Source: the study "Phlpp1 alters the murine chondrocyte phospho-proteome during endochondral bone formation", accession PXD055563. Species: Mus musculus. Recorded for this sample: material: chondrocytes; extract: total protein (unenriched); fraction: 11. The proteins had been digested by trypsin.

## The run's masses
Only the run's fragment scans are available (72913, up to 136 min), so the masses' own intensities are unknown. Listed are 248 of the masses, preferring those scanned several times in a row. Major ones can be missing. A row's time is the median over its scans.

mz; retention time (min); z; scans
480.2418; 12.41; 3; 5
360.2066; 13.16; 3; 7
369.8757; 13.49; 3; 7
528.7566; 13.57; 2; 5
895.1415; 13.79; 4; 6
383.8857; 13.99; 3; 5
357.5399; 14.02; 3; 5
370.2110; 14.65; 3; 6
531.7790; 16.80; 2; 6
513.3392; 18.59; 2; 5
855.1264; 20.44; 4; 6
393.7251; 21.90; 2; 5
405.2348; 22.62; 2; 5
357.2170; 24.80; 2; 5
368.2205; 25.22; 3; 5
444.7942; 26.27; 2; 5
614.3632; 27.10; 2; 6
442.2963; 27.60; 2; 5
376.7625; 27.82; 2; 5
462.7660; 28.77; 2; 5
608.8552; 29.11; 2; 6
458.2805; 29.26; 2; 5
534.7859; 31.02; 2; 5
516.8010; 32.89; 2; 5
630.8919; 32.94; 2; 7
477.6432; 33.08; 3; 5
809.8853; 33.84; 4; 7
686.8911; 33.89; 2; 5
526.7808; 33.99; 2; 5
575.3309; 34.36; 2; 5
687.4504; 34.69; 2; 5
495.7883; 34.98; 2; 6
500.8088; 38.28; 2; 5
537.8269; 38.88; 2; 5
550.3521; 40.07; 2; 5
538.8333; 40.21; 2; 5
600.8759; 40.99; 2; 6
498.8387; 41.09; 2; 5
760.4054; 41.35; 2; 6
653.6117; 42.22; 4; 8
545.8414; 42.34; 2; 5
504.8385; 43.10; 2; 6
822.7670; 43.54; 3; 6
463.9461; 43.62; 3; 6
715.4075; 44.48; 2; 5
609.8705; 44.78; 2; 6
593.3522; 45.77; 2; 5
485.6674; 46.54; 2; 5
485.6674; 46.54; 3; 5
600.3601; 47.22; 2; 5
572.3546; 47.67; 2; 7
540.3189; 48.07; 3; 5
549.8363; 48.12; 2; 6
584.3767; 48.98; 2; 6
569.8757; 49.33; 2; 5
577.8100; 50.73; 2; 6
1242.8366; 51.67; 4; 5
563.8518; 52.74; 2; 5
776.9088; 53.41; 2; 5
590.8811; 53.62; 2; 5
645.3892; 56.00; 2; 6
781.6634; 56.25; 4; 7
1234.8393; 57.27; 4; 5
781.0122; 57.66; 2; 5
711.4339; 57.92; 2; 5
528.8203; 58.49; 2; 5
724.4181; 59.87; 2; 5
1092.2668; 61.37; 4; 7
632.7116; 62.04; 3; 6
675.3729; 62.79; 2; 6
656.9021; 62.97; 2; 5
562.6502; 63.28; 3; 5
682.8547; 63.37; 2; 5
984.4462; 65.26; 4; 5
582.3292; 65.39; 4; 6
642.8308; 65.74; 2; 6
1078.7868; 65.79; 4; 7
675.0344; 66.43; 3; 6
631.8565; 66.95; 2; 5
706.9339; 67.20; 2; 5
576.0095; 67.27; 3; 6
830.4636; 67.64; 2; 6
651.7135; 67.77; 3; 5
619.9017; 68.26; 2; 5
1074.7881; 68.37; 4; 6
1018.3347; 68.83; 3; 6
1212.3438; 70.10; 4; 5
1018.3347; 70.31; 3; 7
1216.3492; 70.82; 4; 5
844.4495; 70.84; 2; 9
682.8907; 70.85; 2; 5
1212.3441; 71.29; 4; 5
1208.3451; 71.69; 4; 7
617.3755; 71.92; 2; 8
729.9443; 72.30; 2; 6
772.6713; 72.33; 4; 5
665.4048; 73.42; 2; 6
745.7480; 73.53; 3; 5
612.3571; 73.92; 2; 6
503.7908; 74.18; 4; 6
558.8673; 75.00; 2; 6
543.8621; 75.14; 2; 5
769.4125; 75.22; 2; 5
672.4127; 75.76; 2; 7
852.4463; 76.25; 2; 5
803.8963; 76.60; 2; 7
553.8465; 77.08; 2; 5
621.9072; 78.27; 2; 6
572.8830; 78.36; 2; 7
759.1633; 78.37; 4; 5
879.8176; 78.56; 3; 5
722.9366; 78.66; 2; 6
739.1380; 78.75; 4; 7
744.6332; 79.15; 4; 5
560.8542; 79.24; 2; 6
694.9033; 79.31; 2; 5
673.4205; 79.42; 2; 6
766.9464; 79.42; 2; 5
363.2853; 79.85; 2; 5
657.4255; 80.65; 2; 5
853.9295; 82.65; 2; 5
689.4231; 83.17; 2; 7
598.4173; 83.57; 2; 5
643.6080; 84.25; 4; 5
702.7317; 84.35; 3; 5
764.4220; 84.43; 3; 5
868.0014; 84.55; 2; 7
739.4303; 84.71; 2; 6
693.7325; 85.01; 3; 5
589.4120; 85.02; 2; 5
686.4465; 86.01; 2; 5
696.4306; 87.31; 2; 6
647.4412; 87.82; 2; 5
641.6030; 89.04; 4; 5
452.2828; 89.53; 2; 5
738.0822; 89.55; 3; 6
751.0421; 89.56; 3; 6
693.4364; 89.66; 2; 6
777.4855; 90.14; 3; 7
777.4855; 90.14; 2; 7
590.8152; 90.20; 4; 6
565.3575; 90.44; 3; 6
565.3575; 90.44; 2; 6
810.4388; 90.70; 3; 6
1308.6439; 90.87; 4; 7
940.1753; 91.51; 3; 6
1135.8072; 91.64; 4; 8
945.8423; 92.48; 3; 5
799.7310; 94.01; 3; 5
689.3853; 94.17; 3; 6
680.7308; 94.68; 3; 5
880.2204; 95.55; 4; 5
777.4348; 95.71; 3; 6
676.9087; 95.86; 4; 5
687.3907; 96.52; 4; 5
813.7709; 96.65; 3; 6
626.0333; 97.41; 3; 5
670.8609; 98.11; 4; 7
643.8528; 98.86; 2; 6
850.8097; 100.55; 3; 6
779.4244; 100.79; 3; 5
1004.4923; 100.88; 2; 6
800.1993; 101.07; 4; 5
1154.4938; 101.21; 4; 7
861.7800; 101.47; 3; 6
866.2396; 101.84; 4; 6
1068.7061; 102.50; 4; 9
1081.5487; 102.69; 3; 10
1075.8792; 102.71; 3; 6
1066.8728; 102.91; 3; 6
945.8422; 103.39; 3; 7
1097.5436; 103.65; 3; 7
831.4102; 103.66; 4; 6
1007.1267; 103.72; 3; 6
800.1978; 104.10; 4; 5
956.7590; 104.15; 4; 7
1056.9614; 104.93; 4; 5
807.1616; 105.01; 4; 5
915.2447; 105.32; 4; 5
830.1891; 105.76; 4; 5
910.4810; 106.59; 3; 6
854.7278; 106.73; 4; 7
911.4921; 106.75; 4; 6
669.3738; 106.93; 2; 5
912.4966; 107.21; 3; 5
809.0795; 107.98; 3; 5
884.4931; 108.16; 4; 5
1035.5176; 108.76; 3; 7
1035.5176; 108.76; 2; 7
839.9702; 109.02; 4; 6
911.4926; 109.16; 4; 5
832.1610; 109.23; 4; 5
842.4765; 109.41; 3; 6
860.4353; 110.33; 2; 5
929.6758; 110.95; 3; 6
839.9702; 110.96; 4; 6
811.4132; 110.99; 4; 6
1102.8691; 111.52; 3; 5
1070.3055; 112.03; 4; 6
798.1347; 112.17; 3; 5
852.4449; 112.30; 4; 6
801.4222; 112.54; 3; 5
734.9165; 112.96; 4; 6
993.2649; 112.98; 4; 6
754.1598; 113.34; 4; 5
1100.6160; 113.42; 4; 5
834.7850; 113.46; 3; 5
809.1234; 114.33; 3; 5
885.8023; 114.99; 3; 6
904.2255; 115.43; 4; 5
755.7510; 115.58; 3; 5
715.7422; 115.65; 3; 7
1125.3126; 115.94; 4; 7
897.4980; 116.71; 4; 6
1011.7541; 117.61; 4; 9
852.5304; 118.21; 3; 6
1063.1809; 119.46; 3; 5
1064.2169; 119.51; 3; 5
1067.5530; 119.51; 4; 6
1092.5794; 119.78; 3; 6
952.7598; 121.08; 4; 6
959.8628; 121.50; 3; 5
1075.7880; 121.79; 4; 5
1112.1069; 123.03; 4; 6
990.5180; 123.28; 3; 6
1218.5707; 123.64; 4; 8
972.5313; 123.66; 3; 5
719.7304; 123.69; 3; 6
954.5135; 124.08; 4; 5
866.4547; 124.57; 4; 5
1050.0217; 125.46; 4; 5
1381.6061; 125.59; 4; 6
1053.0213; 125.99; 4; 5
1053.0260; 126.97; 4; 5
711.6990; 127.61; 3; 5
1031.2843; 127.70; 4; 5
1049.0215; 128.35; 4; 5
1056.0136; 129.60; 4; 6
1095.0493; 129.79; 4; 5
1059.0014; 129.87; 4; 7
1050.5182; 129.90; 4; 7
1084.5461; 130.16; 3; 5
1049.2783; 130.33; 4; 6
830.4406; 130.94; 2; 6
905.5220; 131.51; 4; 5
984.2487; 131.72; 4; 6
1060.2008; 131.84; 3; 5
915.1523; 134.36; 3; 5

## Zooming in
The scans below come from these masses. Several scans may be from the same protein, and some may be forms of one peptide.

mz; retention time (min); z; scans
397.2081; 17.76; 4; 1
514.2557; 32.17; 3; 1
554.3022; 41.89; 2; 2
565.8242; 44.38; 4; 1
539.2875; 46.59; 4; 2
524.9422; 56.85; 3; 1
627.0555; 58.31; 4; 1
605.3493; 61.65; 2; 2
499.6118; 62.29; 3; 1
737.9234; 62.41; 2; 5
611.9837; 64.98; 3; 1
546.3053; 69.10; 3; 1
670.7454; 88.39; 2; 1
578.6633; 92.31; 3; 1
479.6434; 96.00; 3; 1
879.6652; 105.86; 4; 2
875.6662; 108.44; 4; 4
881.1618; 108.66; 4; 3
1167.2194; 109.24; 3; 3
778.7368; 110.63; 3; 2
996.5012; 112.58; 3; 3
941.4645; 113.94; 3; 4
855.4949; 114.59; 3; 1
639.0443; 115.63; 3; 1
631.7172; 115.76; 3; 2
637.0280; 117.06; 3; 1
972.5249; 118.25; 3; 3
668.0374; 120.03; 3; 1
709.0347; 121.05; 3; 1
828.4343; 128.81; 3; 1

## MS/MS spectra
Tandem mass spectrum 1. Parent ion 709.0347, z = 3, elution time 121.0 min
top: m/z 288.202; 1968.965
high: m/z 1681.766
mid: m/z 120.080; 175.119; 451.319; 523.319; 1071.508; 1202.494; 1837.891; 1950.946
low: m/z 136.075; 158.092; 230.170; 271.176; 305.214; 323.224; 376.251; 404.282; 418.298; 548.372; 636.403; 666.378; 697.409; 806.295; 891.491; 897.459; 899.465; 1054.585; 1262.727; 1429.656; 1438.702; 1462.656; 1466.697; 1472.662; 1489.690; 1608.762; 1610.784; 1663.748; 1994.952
Identified fragments:
175.119: y1
288.202: y2
1071.508: y9
1489.690: y13
376.251: b1
523.319: b2
636.403: b3
1054.585: b7
1837.891: b14
158.092: y1-NH3
271.176: y2-NH3
1472.662: y13-NH3
120.080: immonium F
305.214: intact tag
Putative peptide: (+304.21)-AFIPAIDSFGFETDLR with a sodium ion in place of a proton (+21.982 Da); the site is not settled 0.40; else other 0.60

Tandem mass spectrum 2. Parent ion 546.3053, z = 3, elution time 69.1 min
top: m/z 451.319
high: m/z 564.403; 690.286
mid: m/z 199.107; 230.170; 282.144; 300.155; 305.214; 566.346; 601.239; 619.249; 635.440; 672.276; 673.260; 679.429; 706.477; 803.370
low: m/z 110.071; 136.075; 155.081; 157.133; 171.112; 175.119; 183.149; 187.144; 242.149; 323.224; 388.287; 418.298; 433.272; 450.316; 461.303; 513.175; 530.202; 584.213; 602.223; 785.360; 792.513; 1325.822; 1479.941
Identified fragments:
451.319: y1
564.403: y2
635.440: y3
706.477: y4
619.249: b6
690.286: b7
803.370: b8
530.202: b5-H2O
601.239: b6-H2O
602.223: b6-NH3
672.276: b7-H2O
673.260: b7-NH3
785.360: b8-H2O
242.149: internal LQ
305.214: intact tag
Putative peptide: QGNM(+15.99)TAALQAALK(+304.21) 0.99

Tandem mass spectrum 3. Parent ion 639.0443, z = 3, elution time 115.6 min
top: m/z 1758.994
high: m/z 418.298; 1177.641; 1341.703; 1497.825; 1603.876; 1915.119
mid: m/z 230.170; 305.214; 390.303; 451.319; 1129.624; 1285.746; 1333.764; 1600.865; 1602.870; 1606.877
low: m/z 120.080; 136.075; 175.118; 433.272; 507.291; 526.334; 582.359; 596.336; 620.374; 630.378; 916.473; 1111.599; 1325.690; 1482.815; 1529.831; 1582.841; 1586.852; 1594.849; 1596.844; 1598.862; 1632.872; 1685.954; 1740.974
Identified fragments: -
Putative peptide: no confident match

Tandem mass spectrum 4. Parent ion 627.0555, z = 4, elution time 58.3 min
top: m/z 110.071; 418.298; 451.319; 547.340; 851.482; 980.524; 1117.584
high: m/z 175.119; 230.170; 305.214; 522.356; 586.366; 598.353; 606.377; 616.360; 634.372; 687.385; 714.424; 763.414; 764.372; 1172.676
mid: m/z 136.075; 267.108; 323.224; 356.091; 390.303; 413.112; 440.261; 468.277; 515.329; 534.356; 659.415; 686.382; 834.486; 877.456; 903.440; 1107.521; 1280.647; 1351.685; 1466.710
Identified fragments:
175.119: y1
515.329: y4
586.366: y5
714.424: y6
851.482: y7
980.524: y8
1117.584: y9
1280.647: y10
1351.685: y11
1466.710: y12
418.298: b1
547.340: b2
634.372: b3
763.414: b4
616.360: b3-H2O
390.303: a1
606.377: a3
267.108: internal HE
110.071: immonium H
136.075: immonium Y
305.214: intact tag
Putative peptide: (+304.21)-LESEM(+15.99)EDAYHEHQANLLR 0.99

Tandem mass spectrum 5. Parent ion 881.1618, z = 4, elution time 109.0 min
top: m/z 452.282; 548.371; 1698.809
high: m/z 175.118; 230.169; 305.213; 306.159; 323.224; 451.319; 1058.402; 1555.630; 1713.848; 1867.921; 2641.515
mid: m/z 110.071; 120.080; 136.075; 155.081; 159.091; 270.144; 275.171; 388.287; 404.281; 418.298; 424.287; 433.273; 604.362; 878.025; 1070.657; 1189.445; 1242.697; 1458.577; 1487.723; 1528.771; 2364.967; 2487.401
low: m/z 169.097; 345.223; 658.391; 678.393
Identified fragments:
175.118: y1
306.159: y2
1058.402: y10
1189.445: y11
1458.577: y14
1555.630: y15
2364.967: y23
452.282: b1
1528.771: b13
1713.848: b15
1867.921: b17
424.287: a1
270.144: internal PAT
120.080: immonium F
136.075: immonium Y
305.213: intact tag
Putative peptide: (+304.21)-FPPLGGGGGIGYEANPGVPPATMSGSMMGSDMR + a sodium ion in place of a proton (+21.982 Da) (site open) 0.40; else other 0.60

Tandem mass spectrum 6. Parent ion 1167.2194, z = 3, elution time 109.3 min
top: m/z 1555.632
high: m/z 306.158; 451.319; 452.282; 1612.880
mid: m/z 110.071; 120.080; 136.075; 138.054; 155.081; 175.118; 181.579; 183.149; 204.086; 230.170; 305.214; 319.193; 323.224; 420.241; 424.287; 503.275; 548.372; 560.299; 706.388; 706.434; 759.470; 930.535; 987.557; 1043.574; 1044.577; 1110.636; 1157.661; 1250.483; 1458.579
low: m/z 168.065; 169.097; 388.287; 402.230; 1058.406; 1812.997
Identified fragments:
175.118: y1
306.158: y2
1058.406: y10
1458.579: y14
1555.632: y15
452.282: b1
759.470: b4
930.535: b7
987.557: b8
1044.577: b9
1157.661: b10
424.287: a1
155.081: internal PG
169.097: internal PA
120.080: immonium F
136.075: immonium Y
305.214: intact tag
Putative peptide: (+304.21)-FPPLGGGGGIGYEANPGVPPATMSGSMMGSDMR 0.90

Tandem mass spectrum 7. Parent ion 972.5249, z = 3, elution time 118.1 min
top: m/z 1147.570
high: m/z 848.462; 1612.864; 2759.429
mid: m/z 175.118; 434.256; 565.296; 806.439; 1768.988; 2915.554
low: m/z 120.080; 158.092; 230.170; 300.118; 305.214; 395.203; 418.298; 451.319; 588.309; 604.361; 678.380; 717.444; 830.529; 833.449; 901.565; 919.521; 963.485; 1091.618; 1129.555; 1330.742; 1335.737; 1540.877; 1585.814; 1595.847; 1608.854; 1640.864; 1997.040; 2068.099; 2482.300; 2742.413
Identified fragments:
175.118: y1
588.309: y5
848.462: y7
963.485: y8
1147.570: y10
1585.814: y14
1997.040: y18
2482.300: y22
434.256: b1
565.296: b2
678.380: b3
806.439: b4
919.521: b5
1330.742: b9
1540.877: b11
1768.988: b13
2068.099: b16
158.092: y1-NH3
1129.555: y10-H2O
2915.554: p
300.118: internal DPS
120.080: immonium F
305.214: intact tag
Putative peptide: (+304.21)-EMIQLPGTRPILDPSDFLGLQDR 0.99

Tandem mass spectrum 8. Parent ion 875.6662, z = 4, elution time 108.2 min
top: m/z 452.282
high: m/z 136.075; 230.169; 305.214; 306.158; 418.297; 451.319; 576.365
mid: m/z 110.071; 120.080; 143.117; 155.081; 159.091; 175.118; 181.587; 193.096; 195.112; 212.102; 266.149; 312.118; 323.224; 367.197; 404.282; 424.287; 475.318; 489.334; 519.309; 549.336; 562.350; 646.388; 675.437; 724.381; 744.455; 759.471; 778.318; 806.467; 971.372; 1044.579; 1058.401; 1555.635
Same neutral mass as scan 6, at another charge. The peaks in common include that scan's b1, b4, b9, y1, y2, y10 and y15.
Identified fragments:
175.118: y1
306.158: y2
971.372: y9
1058.401: y10
1555.635: y15
778.318: y15²⁺
452.282: b1
549.336: b2
646.388: b3
759.471: b4
1044.579: b9
424.287: a1
155.081: internal PG
195.112: internal PP
212.102: internal NP
266.149: internal PPA
367.197: internal PPAT
120.080: immonium F
136.075: immonium Y
305.214: intact tag
Putative peptide: (+304.21)-FPPLGGGGGIGYEANPGVPPATMSGSMMGSDMR 0.90

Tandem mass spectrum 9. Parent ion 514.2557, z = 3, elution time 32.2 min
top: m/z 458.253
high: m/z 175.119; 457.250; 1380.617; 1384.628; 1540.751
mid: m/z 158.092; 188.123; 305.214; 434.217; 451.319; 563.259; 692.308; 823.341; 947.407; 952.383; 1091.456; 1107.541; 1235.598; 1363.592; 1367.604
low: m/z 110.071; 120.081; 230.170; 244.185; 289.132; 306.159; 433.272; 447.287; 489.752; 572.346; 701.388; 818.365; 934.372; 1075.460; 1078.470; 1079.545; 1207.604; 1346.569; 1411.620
Identified fragments:
175.119: y1
306.159: y2
434.217: y3
563.259: y4
692.308: y5
823.341: y6
952.383: y7
433.272: b1
489.752: b5²⁺
1107.541: b6
1235.598: b7
158.092: y1-NH3
289.132: y2-NH3
934.372: y7-H2O
1091.456: y8-NH3
572.346: b2-NH3
701.388: b3-NH3
1079.545: a6
1207.604: a7
1540.751: p
305.214: intact tag
Putative peptide: (+304.21)-QREMEEQMR 0.99

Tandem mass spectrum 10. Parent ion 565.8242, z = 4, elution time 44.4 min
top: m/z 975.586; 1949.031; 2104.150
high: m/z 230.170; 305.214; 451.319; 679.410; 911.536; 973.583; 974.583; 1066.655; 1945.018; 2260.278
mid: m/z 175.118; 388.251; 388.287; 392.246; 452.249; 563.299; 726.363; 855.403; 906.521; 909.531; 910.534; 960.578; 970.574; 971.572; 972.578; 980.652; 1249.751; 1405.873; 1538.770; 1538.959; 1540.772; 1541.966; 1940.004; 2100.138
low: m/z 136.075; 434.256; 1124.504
Identified fragments:
175.118: y1
1405.873: y7
434.256: b1
563.299: b2
726.363: b3
855.403: b4
1124.504: b7
2260.278: p
136.075: immonium Y
305.214: intact tag
Putative peptide: (+304.21)-EEYEGPN(+0.98)K(+304.21)K(+304.21)PR 0.80; else other 0.20

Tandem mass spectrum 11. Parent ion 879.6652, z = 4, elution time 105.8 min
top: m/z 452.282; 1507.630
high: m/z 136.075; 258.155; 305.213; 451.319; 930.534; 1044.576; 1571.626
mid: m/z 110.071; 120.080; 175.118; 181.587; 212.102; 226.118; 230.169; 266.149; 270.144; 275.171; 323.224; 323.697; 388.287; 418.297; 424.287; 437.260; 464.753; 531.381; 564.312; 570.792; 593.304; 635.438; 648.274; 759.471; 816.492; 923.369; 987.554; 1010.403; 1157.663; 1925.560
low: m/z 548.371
Identified fragments:
175.118: y1
1571.626: y15
452.282: b1
759.471: b4
816.492: b5
930.534: b7
987.554: b8
1044.576: b9
1157.663: b10
1507.630: y15-CH4SO
424.287: a1
266.149: internal PPA
270.144: internal PAT
120.080: immonium F
136.075: immonium Y
305.213: intact tag
Putative peptide: (+304.21)-FPPLGGGGGIGYEANPGVPPATM(+15.99)SGSMMGSDMR 0.30; else (+304.21)-FPPLGGGGGIGYEANPGVPPATMSGSMM(+15.99)GSDMR 0.25; else (+304.21)-FPPLGGGGGIGYEANPGVPPATMSGSM(+15.99)MGSDMR 0.20; else (+304.21)-FPPLGGGGGIGYEANPGVPPATMSGSMMGSDM(+15.99)R 0.15

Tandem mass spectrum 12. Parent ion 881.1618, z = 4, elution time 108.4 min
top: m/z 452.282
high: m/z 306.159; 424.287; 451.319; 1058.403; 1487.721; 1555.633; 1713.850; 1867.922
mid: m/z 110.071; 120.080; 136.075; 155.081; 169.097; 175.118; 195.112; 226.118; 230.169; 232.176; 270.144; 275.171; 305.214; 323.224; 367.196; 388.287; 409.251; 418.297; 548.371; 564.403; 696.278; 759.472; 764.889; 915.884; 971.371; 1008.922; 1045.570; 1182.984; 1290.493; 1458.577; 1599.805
Identified fragments:
175.118: y1
306.159: y2
696.278: y6
971.371: y9
1058.403: y10
1290.493: y12
1458.577: y14
1555.633: y15
1182.984: y23²⁺
452.282: b1
759.472: b4
1599.805: b14
1713.850: b15
1867.922: b17
424.287: a1
155.081: internal PG
169.097: internal PA
195.112: internal PP
270.144: internal PAT
367.196: internal PPAT
120.080: immonium F
136.075: immonium Y
305.214: intact tag
Putative peptide: (+304.21)-FPPLGGGGGIGYEANPGVPPATMSGSMMGSDMR and a sodium ion in place of a proton (+21.982 Da), position not fixed by the fragments 0.40; else other 0.60

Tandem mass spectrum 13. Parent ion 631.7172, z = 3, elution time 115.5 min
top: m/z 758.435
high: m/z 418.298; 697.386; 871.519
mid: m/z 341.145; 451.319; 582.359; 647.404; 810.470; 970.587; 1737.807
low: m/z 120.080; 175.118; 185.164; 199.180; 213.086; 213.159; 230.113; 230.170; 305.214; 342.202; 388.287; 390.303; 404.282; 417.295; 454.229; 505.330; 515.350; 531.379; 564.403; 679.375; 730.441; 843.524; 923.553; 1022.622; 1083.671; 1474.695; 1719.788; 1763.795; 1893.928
Identified fragments:
451.319: y1
582.359: y2
697.386: y3
810.470: y4
923.553: y5
1022.622: y6
418.298: b1
515.350: b2
758.435: b4
871.519: b5
970.587: b6
1083.671: b7
679.375: y3-H2O
390.303: a1
730.441: a4
843.524: a5
185.164: internal LV-CO
213.086: internal PD
213.159: internal LV
341.145: internal PDQ
342.202: internal ILD
454.229: internal PDQL
305.214: intact tag
Putative peptide: (+304.21)-IPDQLVILDMK(+304.21) 0.99

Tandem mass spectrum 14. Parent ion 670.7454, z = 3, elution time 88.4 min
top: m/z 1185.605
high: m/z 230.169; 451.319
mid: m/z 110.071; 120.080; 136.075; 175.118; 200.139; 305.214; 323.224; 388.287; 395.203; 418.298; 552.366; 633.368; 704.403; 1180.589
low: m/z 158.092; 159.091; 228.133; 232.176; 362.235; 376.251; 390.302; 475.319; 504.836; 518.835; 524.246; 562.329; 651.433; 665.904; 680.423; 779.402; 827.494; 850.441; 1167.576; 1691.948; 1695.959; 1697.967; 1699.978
Identified fragments:
451.319: y1
552.366: y2
680.423: y3
827.494: y4
518.835: b4²⁺
665.904: b6²⁺
120.080: immonium F
305.214: intact tag
Putative peptide: (+304.21)-K(+304.21)LGEFFQTK(+304.21) 0.98

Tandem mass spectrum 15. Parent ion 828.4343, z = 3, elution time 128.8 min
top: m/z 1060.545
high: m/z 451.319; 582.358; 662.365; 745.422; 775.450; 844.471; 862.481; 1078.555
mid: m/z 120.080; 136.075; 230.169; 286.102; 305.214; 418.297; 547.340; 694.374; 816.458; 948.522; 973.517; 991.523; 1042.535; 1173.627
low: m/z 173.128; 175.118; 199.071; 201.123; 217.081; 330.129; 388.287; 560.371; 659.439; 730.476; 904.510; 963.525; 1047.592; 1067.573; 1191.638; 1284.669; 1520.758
Identified fragments:
451.319: y1
582.358: y2
745.422: y3
816.458: y4
963.525: y5
418.297: b1
547.340: b2
662.365: b3
775.450: b4
862.481: b5
991.523: b6
1078.555: b7
1191.638: b8
1520.758: b11
844.471: b5-H2O
973.517: b6-H2O
1060.545: b7-H2O
1173.627: b8-H2O
173.128: internal LS-CO
199.071: internal SE-H2O
201.123: internal LS
217.081: internal SE
330.129: internal VN(+0.98)D
120.080: immonium F
136.075: immonium Y
305.214: intact tag
Putative peptide: (+304.21)-LEDLSESIVN(+0.98)DFAYMK(+304.21) 0.30; else other 0.70

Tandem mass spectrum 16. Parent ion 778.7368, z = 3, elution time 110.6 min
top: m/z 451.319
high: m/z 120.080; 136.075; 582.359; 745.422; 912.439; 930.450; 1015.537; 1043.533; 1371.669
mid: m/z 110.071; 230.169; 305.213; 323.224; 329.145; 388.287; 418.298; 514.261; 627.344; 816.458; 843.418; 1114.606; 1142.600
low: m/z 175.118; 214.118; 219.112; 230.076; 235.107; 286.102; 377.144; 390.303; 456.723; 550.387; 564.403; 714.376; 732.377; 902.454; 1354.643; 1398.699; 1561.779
Identified fragments:
451.319: y1
582.359: y2
745.422: y3
816.458: y4
514.261: b4
627.344: b5
714.376: b6
843.418: b7
930.450: b8
1043.533: b9
1142.600: b10
1371.669: b12
902.454: y13-NH3²⁺
912.439: b8-H2O
456.723: b8-H2O²⁺
1354.643: b12-NH3
1015.537: a9
1114.606: a10
214.118: internal VN
219.112: internal FA
230.076: internal ND
235.107: internal AY
329.145: internal VND
377.144: internal NDF
120.080: immonium F
136.075: immonium Y
305.213: intact tag
Putative peptide: RLEDLSESIVNDFAYMK(+304.21) 0.99

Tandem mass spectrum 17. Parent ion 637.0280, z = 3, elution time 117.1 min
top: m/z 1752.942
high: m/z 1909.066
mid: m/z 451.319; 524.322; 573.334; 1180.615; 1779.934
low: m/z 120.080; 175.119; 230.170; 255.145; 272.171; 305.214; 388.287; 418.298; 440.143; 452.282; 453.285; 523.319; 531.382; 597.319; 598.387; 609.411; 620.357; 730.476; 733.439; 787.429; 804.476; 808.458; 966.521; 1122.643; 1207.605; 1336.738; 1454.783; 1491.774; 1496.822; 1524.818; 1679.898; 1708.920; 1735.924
Identified fragments:
175.119: y1
272.171: y2
573.334: y5
787.429: y7
1491.774: y14
418.298: b1
531.382: b2
730.476: b4
1122.643: b8
1336.738: b10
1524.818: b12
255.145: y2-NH3
1496.822: a12
1909.066: p
305.214: intact tag
Putative peptide: (+304.21)-ILAQVVGDVDTSLPR with a sodium ion in place of a proton (+21.982 Da) (unlocalised) 0.90

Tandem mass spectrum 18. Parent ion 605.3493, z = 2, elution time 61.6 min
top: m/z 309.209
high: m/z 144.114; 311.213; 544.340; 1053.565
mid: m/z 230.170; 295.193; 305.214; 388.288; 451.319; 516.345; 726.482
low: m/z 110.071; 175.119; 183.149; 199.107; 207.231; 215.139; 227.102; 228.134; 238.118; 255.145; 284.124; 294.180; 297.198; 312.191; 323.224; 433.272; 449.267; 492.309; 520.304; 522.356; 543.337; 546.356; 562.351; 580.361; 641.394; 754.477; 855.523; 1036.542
Identified fragments:
175.119: y1
433.272: b1
546.356: b2
255.145: y2-NH3
305.214: intact tag
Putative peptide: (+304.21)-QIFSASPR 0.75; else (+304.21)-GALTQYPR 0.10

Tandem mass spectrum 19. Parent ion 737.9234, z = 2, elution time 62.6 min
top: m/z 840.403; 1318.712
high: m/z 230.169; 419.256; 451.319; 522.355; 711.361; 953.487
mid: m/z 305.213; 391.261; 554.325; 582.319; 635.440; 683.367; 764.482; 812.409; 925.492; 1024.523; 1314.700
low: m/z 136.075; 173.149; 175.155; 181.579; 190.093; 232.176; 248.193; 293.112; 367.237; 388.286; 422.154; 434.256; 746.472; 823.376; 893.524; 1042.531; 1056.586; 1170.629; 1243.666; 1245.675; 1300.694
Identified fragments:
451.319: y1
522.355: y2
635.440: y3
764.482: y4
893.524: y5
1056.586: y6
419.256: b1
582.319: b2
711.361: b3
840.403: b4
953.487: b5
1024.523: b6
746.472: y4-H2O
823.376: b4-NH3
391.261: a1
554.325: a2
683.367: a3
812.409: a4
925.492: a5
293.112: internal YE
422.154: internal YEE
136.075: immonium Y
305.213: intact tag
Putative peptide: (+304.21)-NYEEIAK(+304.21) 0.99

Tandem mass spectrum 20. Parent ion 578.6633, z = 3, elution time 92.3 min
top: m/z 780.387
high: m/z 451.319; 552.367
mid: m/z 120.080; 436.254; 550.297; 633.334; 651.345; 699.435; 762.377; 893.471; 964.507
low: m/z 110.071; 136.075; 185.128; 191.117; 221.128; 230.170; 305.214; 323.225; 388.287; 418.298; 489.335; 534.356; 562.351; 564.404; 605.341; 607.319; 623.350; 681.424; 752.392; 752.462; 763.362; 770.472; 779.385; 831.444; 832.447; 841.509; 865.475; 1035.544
Identified fragments:
451.319: y1
552.367: y2
699.435: y3
770.472: y4
841.509: y5
436.254: b1
550.297: b2
651.345: b3
780.387: b4
893.471: b5
964.507: b6
1035.544: b7
534.356: y2-H2O
681.424: y3-H2O
752.462: y4-H2O
633.334: b3-H2O
762.377: b4-H2O
763.362: b4-NH3
623.350: a3
752.392: a4
865.475: a5
185.128: internal LA
120.080: immonium F
305.214: intact tag
Putative peptide: (+304.21)-MNTELAAFTK(+304.21) 0.99

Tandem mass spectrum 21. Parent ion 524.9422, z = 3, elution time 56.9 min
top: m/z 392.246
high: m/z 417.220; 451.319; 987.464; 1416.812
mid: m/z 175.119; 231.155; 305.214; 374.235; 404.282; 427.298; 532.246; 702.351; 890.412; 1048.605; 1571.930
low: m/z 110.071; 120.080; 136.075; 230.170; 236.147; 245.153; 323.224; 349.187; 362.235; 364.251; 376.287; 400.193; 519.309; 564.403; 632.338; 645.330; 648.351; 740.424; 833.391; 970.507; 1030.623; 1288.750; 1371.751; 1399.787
Identified fragments:
175.119: y1
417.220: y3
532.246: y4
645.330: y5
702.351: y6
833.391: y7
890.412: y8
987.464: y9
392.246: b1
740.424: b5
400.193: y3-NH3
364.251: a1
349.187: internal PPPG
305.214: intact tag
Putative peptide: (+304.21)-SPPPGMGLN(+0.98)QNR 0.99

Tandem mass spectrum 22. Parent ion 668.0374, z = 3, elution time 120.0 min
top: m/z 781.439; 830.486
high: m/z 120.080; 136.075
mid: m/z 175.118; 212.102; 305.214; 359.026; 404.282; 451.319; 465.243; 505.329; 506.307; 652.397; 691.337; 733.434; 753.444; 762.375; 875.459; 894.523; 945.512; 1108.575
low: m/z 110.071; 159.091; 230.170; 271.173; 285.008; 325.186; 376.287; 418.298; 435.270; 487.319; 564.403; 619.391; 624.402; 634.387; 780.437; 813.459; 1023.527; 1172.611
Identified fragments:
175.118: y1
435.270: y3
506.307: y4
619.391: y5
733.434: y6
830.486: y7
945.512: y8
1108.575: y9
404.282: b1
505.329: b2
652.397: b3
781.439: b4
894.523: b5
1172.611: b7
271.173: y2-NH3
813.459: y7-NH3
487.319: b2-H2O
634.387: b3-H2O
376.287: a1
624.402: a3
753.444: a4
212.102: internal PN
325.186: internal PNL
120.080: immonium F
136.075: immonium Y
305.214: intact tag
Putative peptide: (+304.21)-VTFEIYDPNLAFLR 0.99

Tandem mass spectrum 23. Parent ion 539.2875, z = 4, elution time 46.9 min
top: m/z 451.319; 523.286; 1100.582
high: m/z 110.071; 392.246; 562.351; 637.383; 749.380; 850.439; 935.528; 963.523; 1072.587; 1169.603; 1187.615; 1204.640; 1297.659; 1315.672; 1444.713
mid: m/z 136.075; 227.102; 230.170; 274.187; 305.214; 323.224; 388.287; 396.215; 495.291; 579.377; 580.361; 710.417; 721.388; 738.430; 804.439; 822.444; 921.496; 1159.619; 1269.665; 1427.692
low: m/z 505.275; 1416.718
Identified fragments:
451.319: y1
579.377: y2
710.417: y3
850.439: b4
963.523: b5
1100.582: b6
1187.615: b7
1315.672: b8
1444.713: b9
562.351: y2-NH3
1416.718: y9-NH3
1169.603: b7-H2O
1297.659: b8-H2O
1427.692: b9-NH3
822.444: a4
935.528: a5
1072.587: a6
1159.619: a7
110.071: immonium H
305.214: intact tag
Putative peptide: (+304.21)-RMEELHSQEMQK(+304.21) 0.99

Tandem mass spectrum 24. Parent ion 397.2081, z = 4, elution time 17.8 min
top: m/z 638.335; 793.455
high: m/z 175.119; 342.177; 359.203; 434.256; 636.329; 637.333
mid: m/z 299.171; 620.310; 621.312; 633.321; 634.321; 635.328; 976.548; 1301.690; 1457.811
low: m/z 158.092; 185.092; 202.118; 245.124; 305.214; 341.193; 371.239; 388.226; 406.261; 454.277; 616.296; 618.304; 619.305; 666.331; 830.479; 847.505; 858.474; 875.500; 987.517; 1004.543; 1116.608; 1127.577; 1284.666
Identified fragments:
175.119: y1
875.500: b4
1004.543: b5
158.092: y1-NH3
371.239: y3-CH4SO
858.474: b4-NH3
987.517: b5-NH3
847.505: a4
976.548: a5
305.214: intact tag
Putative peptide: (+304.21)-RREEEM(+15.99)M(+15.99)IR 0.90

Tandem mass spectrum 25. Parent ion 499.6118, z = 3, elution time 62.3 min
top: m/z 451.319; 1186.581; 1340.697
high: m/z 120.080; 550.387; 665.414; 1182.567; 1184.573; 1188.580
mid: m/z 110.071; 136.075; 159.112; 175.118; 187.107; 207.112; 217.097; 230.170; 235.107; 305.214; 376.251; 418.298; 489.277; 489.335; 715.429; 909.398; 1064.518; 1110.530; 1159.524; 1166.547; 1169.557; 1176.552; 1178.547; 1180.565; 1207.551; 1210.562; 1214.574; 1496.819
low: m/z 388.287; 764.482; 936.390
Identified fragments:
175.118: y1
489.277: y5
418.298: b1
489.335: b2
715.429: b4
136.075: immonium Y
305.214: intact tag
Putative peptide: (+304.21)-LAPEYEAAATR via the M+1 peak 0.30; else (+304.21)-NYEEIAK(+304.21) plus a sodium ion in place of a proton (+21.982 Da), site not determined 0.05; else other 0.65

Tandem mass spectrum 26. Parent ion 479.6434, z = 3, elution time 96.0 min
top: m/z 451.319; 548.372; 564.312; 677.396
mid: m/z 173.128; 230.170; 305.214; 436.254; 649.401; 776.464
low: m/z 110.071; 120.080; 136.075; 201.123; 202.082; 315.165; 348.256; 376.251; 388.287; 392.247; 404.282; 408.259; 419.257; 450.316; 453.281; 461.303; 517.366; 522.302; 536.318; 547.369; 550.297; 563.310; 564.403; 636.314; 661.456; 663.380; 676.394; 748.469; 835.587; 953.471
Identified fragments:
451.319: y1
548.372: y2
661.456: y3
436.254: b1
564.312: b2
677.396: b3
776.464: b4
408.259: a1
536.318: a2
649.401: a3
748.469: a4
305.214: intact tag
Putative peptide: (+304.21)-MQLVLPK(+304.21) 0.99

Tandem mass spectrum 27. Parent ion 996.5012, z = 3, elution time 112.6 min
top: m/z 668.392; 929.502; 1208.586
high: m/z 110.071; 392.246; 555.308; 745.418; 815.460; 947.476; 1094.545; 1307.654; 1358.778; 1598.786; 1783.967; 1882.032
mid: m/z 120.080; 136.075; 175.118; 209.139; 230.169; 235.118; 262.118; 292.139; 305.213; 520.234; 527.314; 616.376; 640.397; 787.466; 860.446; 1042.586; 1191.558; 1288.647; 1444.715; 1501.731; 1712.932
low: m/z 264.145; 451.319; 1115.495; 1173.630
Identified fragments:
175.118: y1
616.376: y6
745.418: y7
860.446: y8
947.476: y9
1094.545: y10
1208.586: y11
1307.654: y12
1444.715: y13
1501.731: y14
1598.786: y15
392.246: b1
555.308: b2
668.392: b3
815.460: b4
929.502: b5
1042.586: b6
1173.630: b7
1288.647: b8
1191.558: y11-NH3
527.314: a2
640.397: a3
787.466: a4
262.118: internal FN
292.139: internal PGH
110.071: immonium H
120.080: immonium F
136.075: immonium Y
305.213: intact tag
Putative peptide: (+304.21)-SYLFNIMDTPGHVNFSDEVTAGLR 0.99

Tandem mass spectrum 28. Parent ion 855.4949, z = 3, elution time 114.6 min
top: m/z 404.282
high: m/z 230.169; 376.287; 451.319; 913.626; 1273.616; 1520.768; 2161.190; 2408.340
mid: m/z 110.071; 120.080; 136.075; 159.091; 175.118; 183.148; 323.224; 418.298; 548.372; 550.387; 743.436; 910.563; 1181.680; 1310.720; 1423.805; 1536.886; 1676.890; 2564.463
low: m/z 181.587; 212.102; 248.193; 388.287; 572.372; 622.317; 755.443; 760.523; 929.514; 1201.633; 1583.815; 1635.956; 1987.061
Identified fragments:
451.319: y1
550.387: y2
760.523: y4
1181.680: y8
1310.720: y9
1423.805: y10
1536.886: y11
1635.956: y12
2161.190: y17
404.282: b1
572.372: b3
743.436: b5
929.514: b6
1676.890: b13
376.287: a1
2564.463: p
159.091: immonium W
Putative peptide: (+304.21)-VPAGNWVLIEGVDQPIVK(+304.21) + a sodium ion in place of a proton (+21.982 Da) (site open) 0.90

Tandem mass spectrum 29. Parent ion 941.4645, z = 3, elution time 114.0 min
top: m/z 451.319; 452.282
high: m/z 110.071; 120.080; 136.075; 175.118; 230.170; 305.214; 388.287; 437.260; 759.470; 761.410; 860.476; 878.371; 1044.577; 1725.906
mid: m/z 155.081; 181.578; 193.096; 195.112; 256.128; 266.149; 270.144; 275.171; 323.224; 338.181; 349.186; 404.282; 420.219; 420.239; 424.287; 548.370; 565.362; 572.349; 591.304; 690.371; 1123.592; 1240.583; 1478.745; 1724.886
Compared with scan 8, the neutral mass is about 677.26 Da lighter. The peaks in common include that scan's b1, b4 and b9. Moved by the same mass: scan 8's y15 to 878.371 (y9 here).
Identified fragments:
878.371: y9
452.282: b1
759.470: b4
1044.577: b9
424.287: a1
266.149: internal PPA
270.144: internal PAT
120.080: immonium F
136.075: immonium Y
305.214: intact tag
Putative peptide: (+304.21)-FPPLGGGGGIGYEANPGVPPATMSGSM 0.60; else other 0.40

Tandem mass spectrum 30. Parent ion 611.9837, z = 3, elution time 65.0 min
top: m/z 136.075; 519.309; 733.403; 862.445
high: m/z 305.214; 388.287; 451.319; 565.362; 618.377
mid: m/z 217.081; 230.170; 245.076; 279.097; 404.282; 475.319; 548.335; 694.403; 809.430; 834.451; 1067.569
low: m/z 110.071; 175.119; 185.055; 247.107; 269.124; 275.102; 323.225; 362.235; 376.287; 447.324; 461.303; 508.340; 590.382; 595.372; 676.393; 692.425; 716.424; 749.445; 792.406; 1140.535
Identified fragments:
451.319: y1
565.362: y2
694.403: y3
809.430: y4
404.282: b1
519.309: b2
618.377: b3
733.403: b4
862.445: b5
1140.535: b7
548.335: y2-NH3
676.393: y3-H2O
792.406: y4-NH3
376.287: a1
590.382: a3
834.451: a5
217.081: internal DE-CO
245.076: internal DE
279.097: internal YD
136.075: immonium Y
305.214: intact tag
Putative peptide: (+304.21)-VDVDEYDENK(+304.21) 0.99
Another precursor seems to contribute: (+304.21)-GLPGSPGNVGPSGK(+304.21)/3 at m/z 611.36, with b2 475.319, y2 508.340, y3 595.372, y4 692.425, b5 716.424, y5 749.445

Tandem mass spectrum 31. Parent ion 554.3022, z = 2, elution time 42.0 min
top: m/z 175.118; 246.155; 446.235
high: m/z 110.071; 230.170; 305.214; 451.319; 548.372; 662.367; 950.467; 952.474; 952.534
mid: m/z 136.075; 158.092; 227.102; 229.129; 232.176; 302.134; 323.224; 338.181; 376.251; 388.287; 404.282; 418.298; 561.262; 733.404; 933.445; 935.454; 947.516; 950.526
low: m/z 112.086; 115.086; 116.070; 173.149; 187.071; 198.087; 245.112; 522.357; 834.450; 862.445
Identified fragments:
175.118: y1
246.155: y2
446.235: y4
561.262: y5
418.298: b1
662.367: b3
733.404: b4
862.445: b5
158.092: y1-NH3
229.129: y2-NH3
834.450: a5
112.086: immonium R-NH3
305.214: intact tag
Putative peptide: (+304.21)-LEDAEAR 0.95

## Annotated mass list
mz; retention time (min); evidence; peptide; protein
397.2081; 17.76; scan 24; (+304.21)-RREEEM(+15.99)M(+15.99)IR; Sfpq
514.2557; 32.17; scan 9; (+304.21)-QREMEEQMR; Sfpq
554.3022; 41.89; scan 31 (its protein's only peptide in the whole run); (+304.21)-LEDAEAR; Ptx3 (rests on one peptide)
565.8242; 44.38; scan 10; (+304.21)-EEYEGPN(+0.98)K(+304.21)K(+304.21)PR (uncertain); Sfpq, if the peptide is right
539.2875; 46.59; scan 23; (+304.21)-RMEELHSQEMQK(+304.21); Sfpq
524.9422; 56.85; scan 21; (+304.21)-SPPPGMGLN(+0.98)QNR; Sfpq
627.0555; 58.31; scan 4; (+304.21)-LESEM(+15.99)EDAYHEHQANLLR; Sfpq
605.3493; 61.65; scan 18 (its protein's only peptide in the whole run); (+304.21)-QIFSASPR (uncertain); Ints15, if the peptide is right (rests on one peptide)
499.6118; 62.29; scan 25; (+304.21)-LAPEYEAAATR via the M+1 peak (only a guess); Pdia3, if the peptide is right
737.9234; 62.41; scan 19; (+304.21)-NYEEIAK(+304.21); Tmed10
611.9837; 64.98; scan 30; (+304.21)-VDVDEYDENK(+304.21); Arpc5
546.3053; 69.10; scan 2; QGNM(+15.99)TAALQAALK(+304.21); Arpc5
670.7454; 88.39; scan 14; (+304.21)-K(+304.21)LGEFFQTK(+304.21); Eftud2
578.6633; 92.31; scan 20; (+304.21)-MNTELAAFTK(+304.21); S100a11
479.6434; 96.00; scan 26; (+304.21)-MQLVLPK(+304.21); Serpine2
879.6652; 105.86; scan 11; (+304.21)-FPPLGGGGGIGYEANPGVPPATM(+15.99)SGSMMGSDMR (site uncertain); Sfpq
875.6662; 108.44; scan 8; (+304.21)-FPPLGGGGGIGYEANPGVPPATMSGSMMGSDMR; Sfpq
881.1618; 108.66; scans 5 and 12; (+304.21)-FPPLGGGGGIGYEANPGVPPATMSGSMMGSDMR + a sodium ion in place of a proton (+21.982 Da) (site open) (only a guess); Sfpq, if the peptide is right
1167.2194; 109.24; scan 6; (+304.21)-FPPLGGGGGIGYEANPGVPPATMSGSMMGSDMR; Sfpq
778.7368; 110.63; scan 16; RLEDLSESIVNDFAYMK(+304.21); Tmed10
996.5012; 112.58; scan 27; (+304.21)-SYLFNIMDTPGHVNFSDEVTAGLR; Eftud2
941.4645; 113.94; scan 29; (+304.21)-FPPLGGGGGIGYEANPGVPPATMSGSM (uncertain); Sfpq, if the peptide is right
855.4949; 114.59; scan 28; (+304.21)-VPAGNWVLIEGVDQPIVK(+304.21) + a sodium ion in place of a proton (+21.982 Da) (site open); Eftud2
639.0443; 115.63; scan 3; unlabelled; -
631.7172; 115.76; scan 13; (+304.21)-IPDQLVILDMK(+304.21); Tmed10
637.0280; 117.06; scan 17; (+304.21)-ILAQVVGDVDTSLPR plus a sodium ion in place of a proton (+21.982 Da), site not determined; Eftud2
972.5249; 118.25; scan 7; (+304.21)-EMIQLPGTRPILDPSDFLGLQDR; Fdxr
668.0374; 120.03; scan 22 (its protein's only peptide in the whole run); (+304.21)-VTFEIYDPNLAFLR; Plcg2 (rests on one peptide)
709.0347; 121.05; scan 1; (+304.21)-AFIPAIDSFGFETDLR and a sodium ion in place of a proton (+21.982 Da), position not fixed by the fragments (only a guess); Eftud2, if the peptide is right
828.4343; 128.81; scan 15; (+304.21)-LEDLSESIVN(+0.98)DFAYMK(+304.21) (only a guess); Tmed10, if the peptide is right

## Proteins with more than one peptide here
- Scans 2 and 30: 2 peptides of Actin-related protein 2/3 complex subunit 5 (Arpc5, Q9CPW4). These scans cover residues 14-23 and 48-60 of its 151 residues.
- Scans 4, 6, 8, 9, 11, 21, 23 and 24: 6 peptides of Splicing factor, proline- and glutamine-rich (Sfpq, Q8VIJ6). These scans cover residues 33-44, 511-528, 540-551, 565-582 and 623-655 of its 699 residues. Scans 5, 10, 12 and 29 may belong here too.
- Scans 13, 16 and 19: 3 peptides of Transmembrane emp24 domain-containing protein 10 (Tmed10, Q9D1D4). These scans cover residues 117-127, 134-140 and 153-169 of its 219 residues. Scan 15 may belong here too.
- Scans 14, 17, 27 and 28: 4 peptides of 116 kDa U5 small nuclear ribonucleoprotein component (Eftud2, O08810). These scans cover residues 196-219, 379-393, 543-560 and 712-720 of its 971 residues. Scan 1 may belong here too.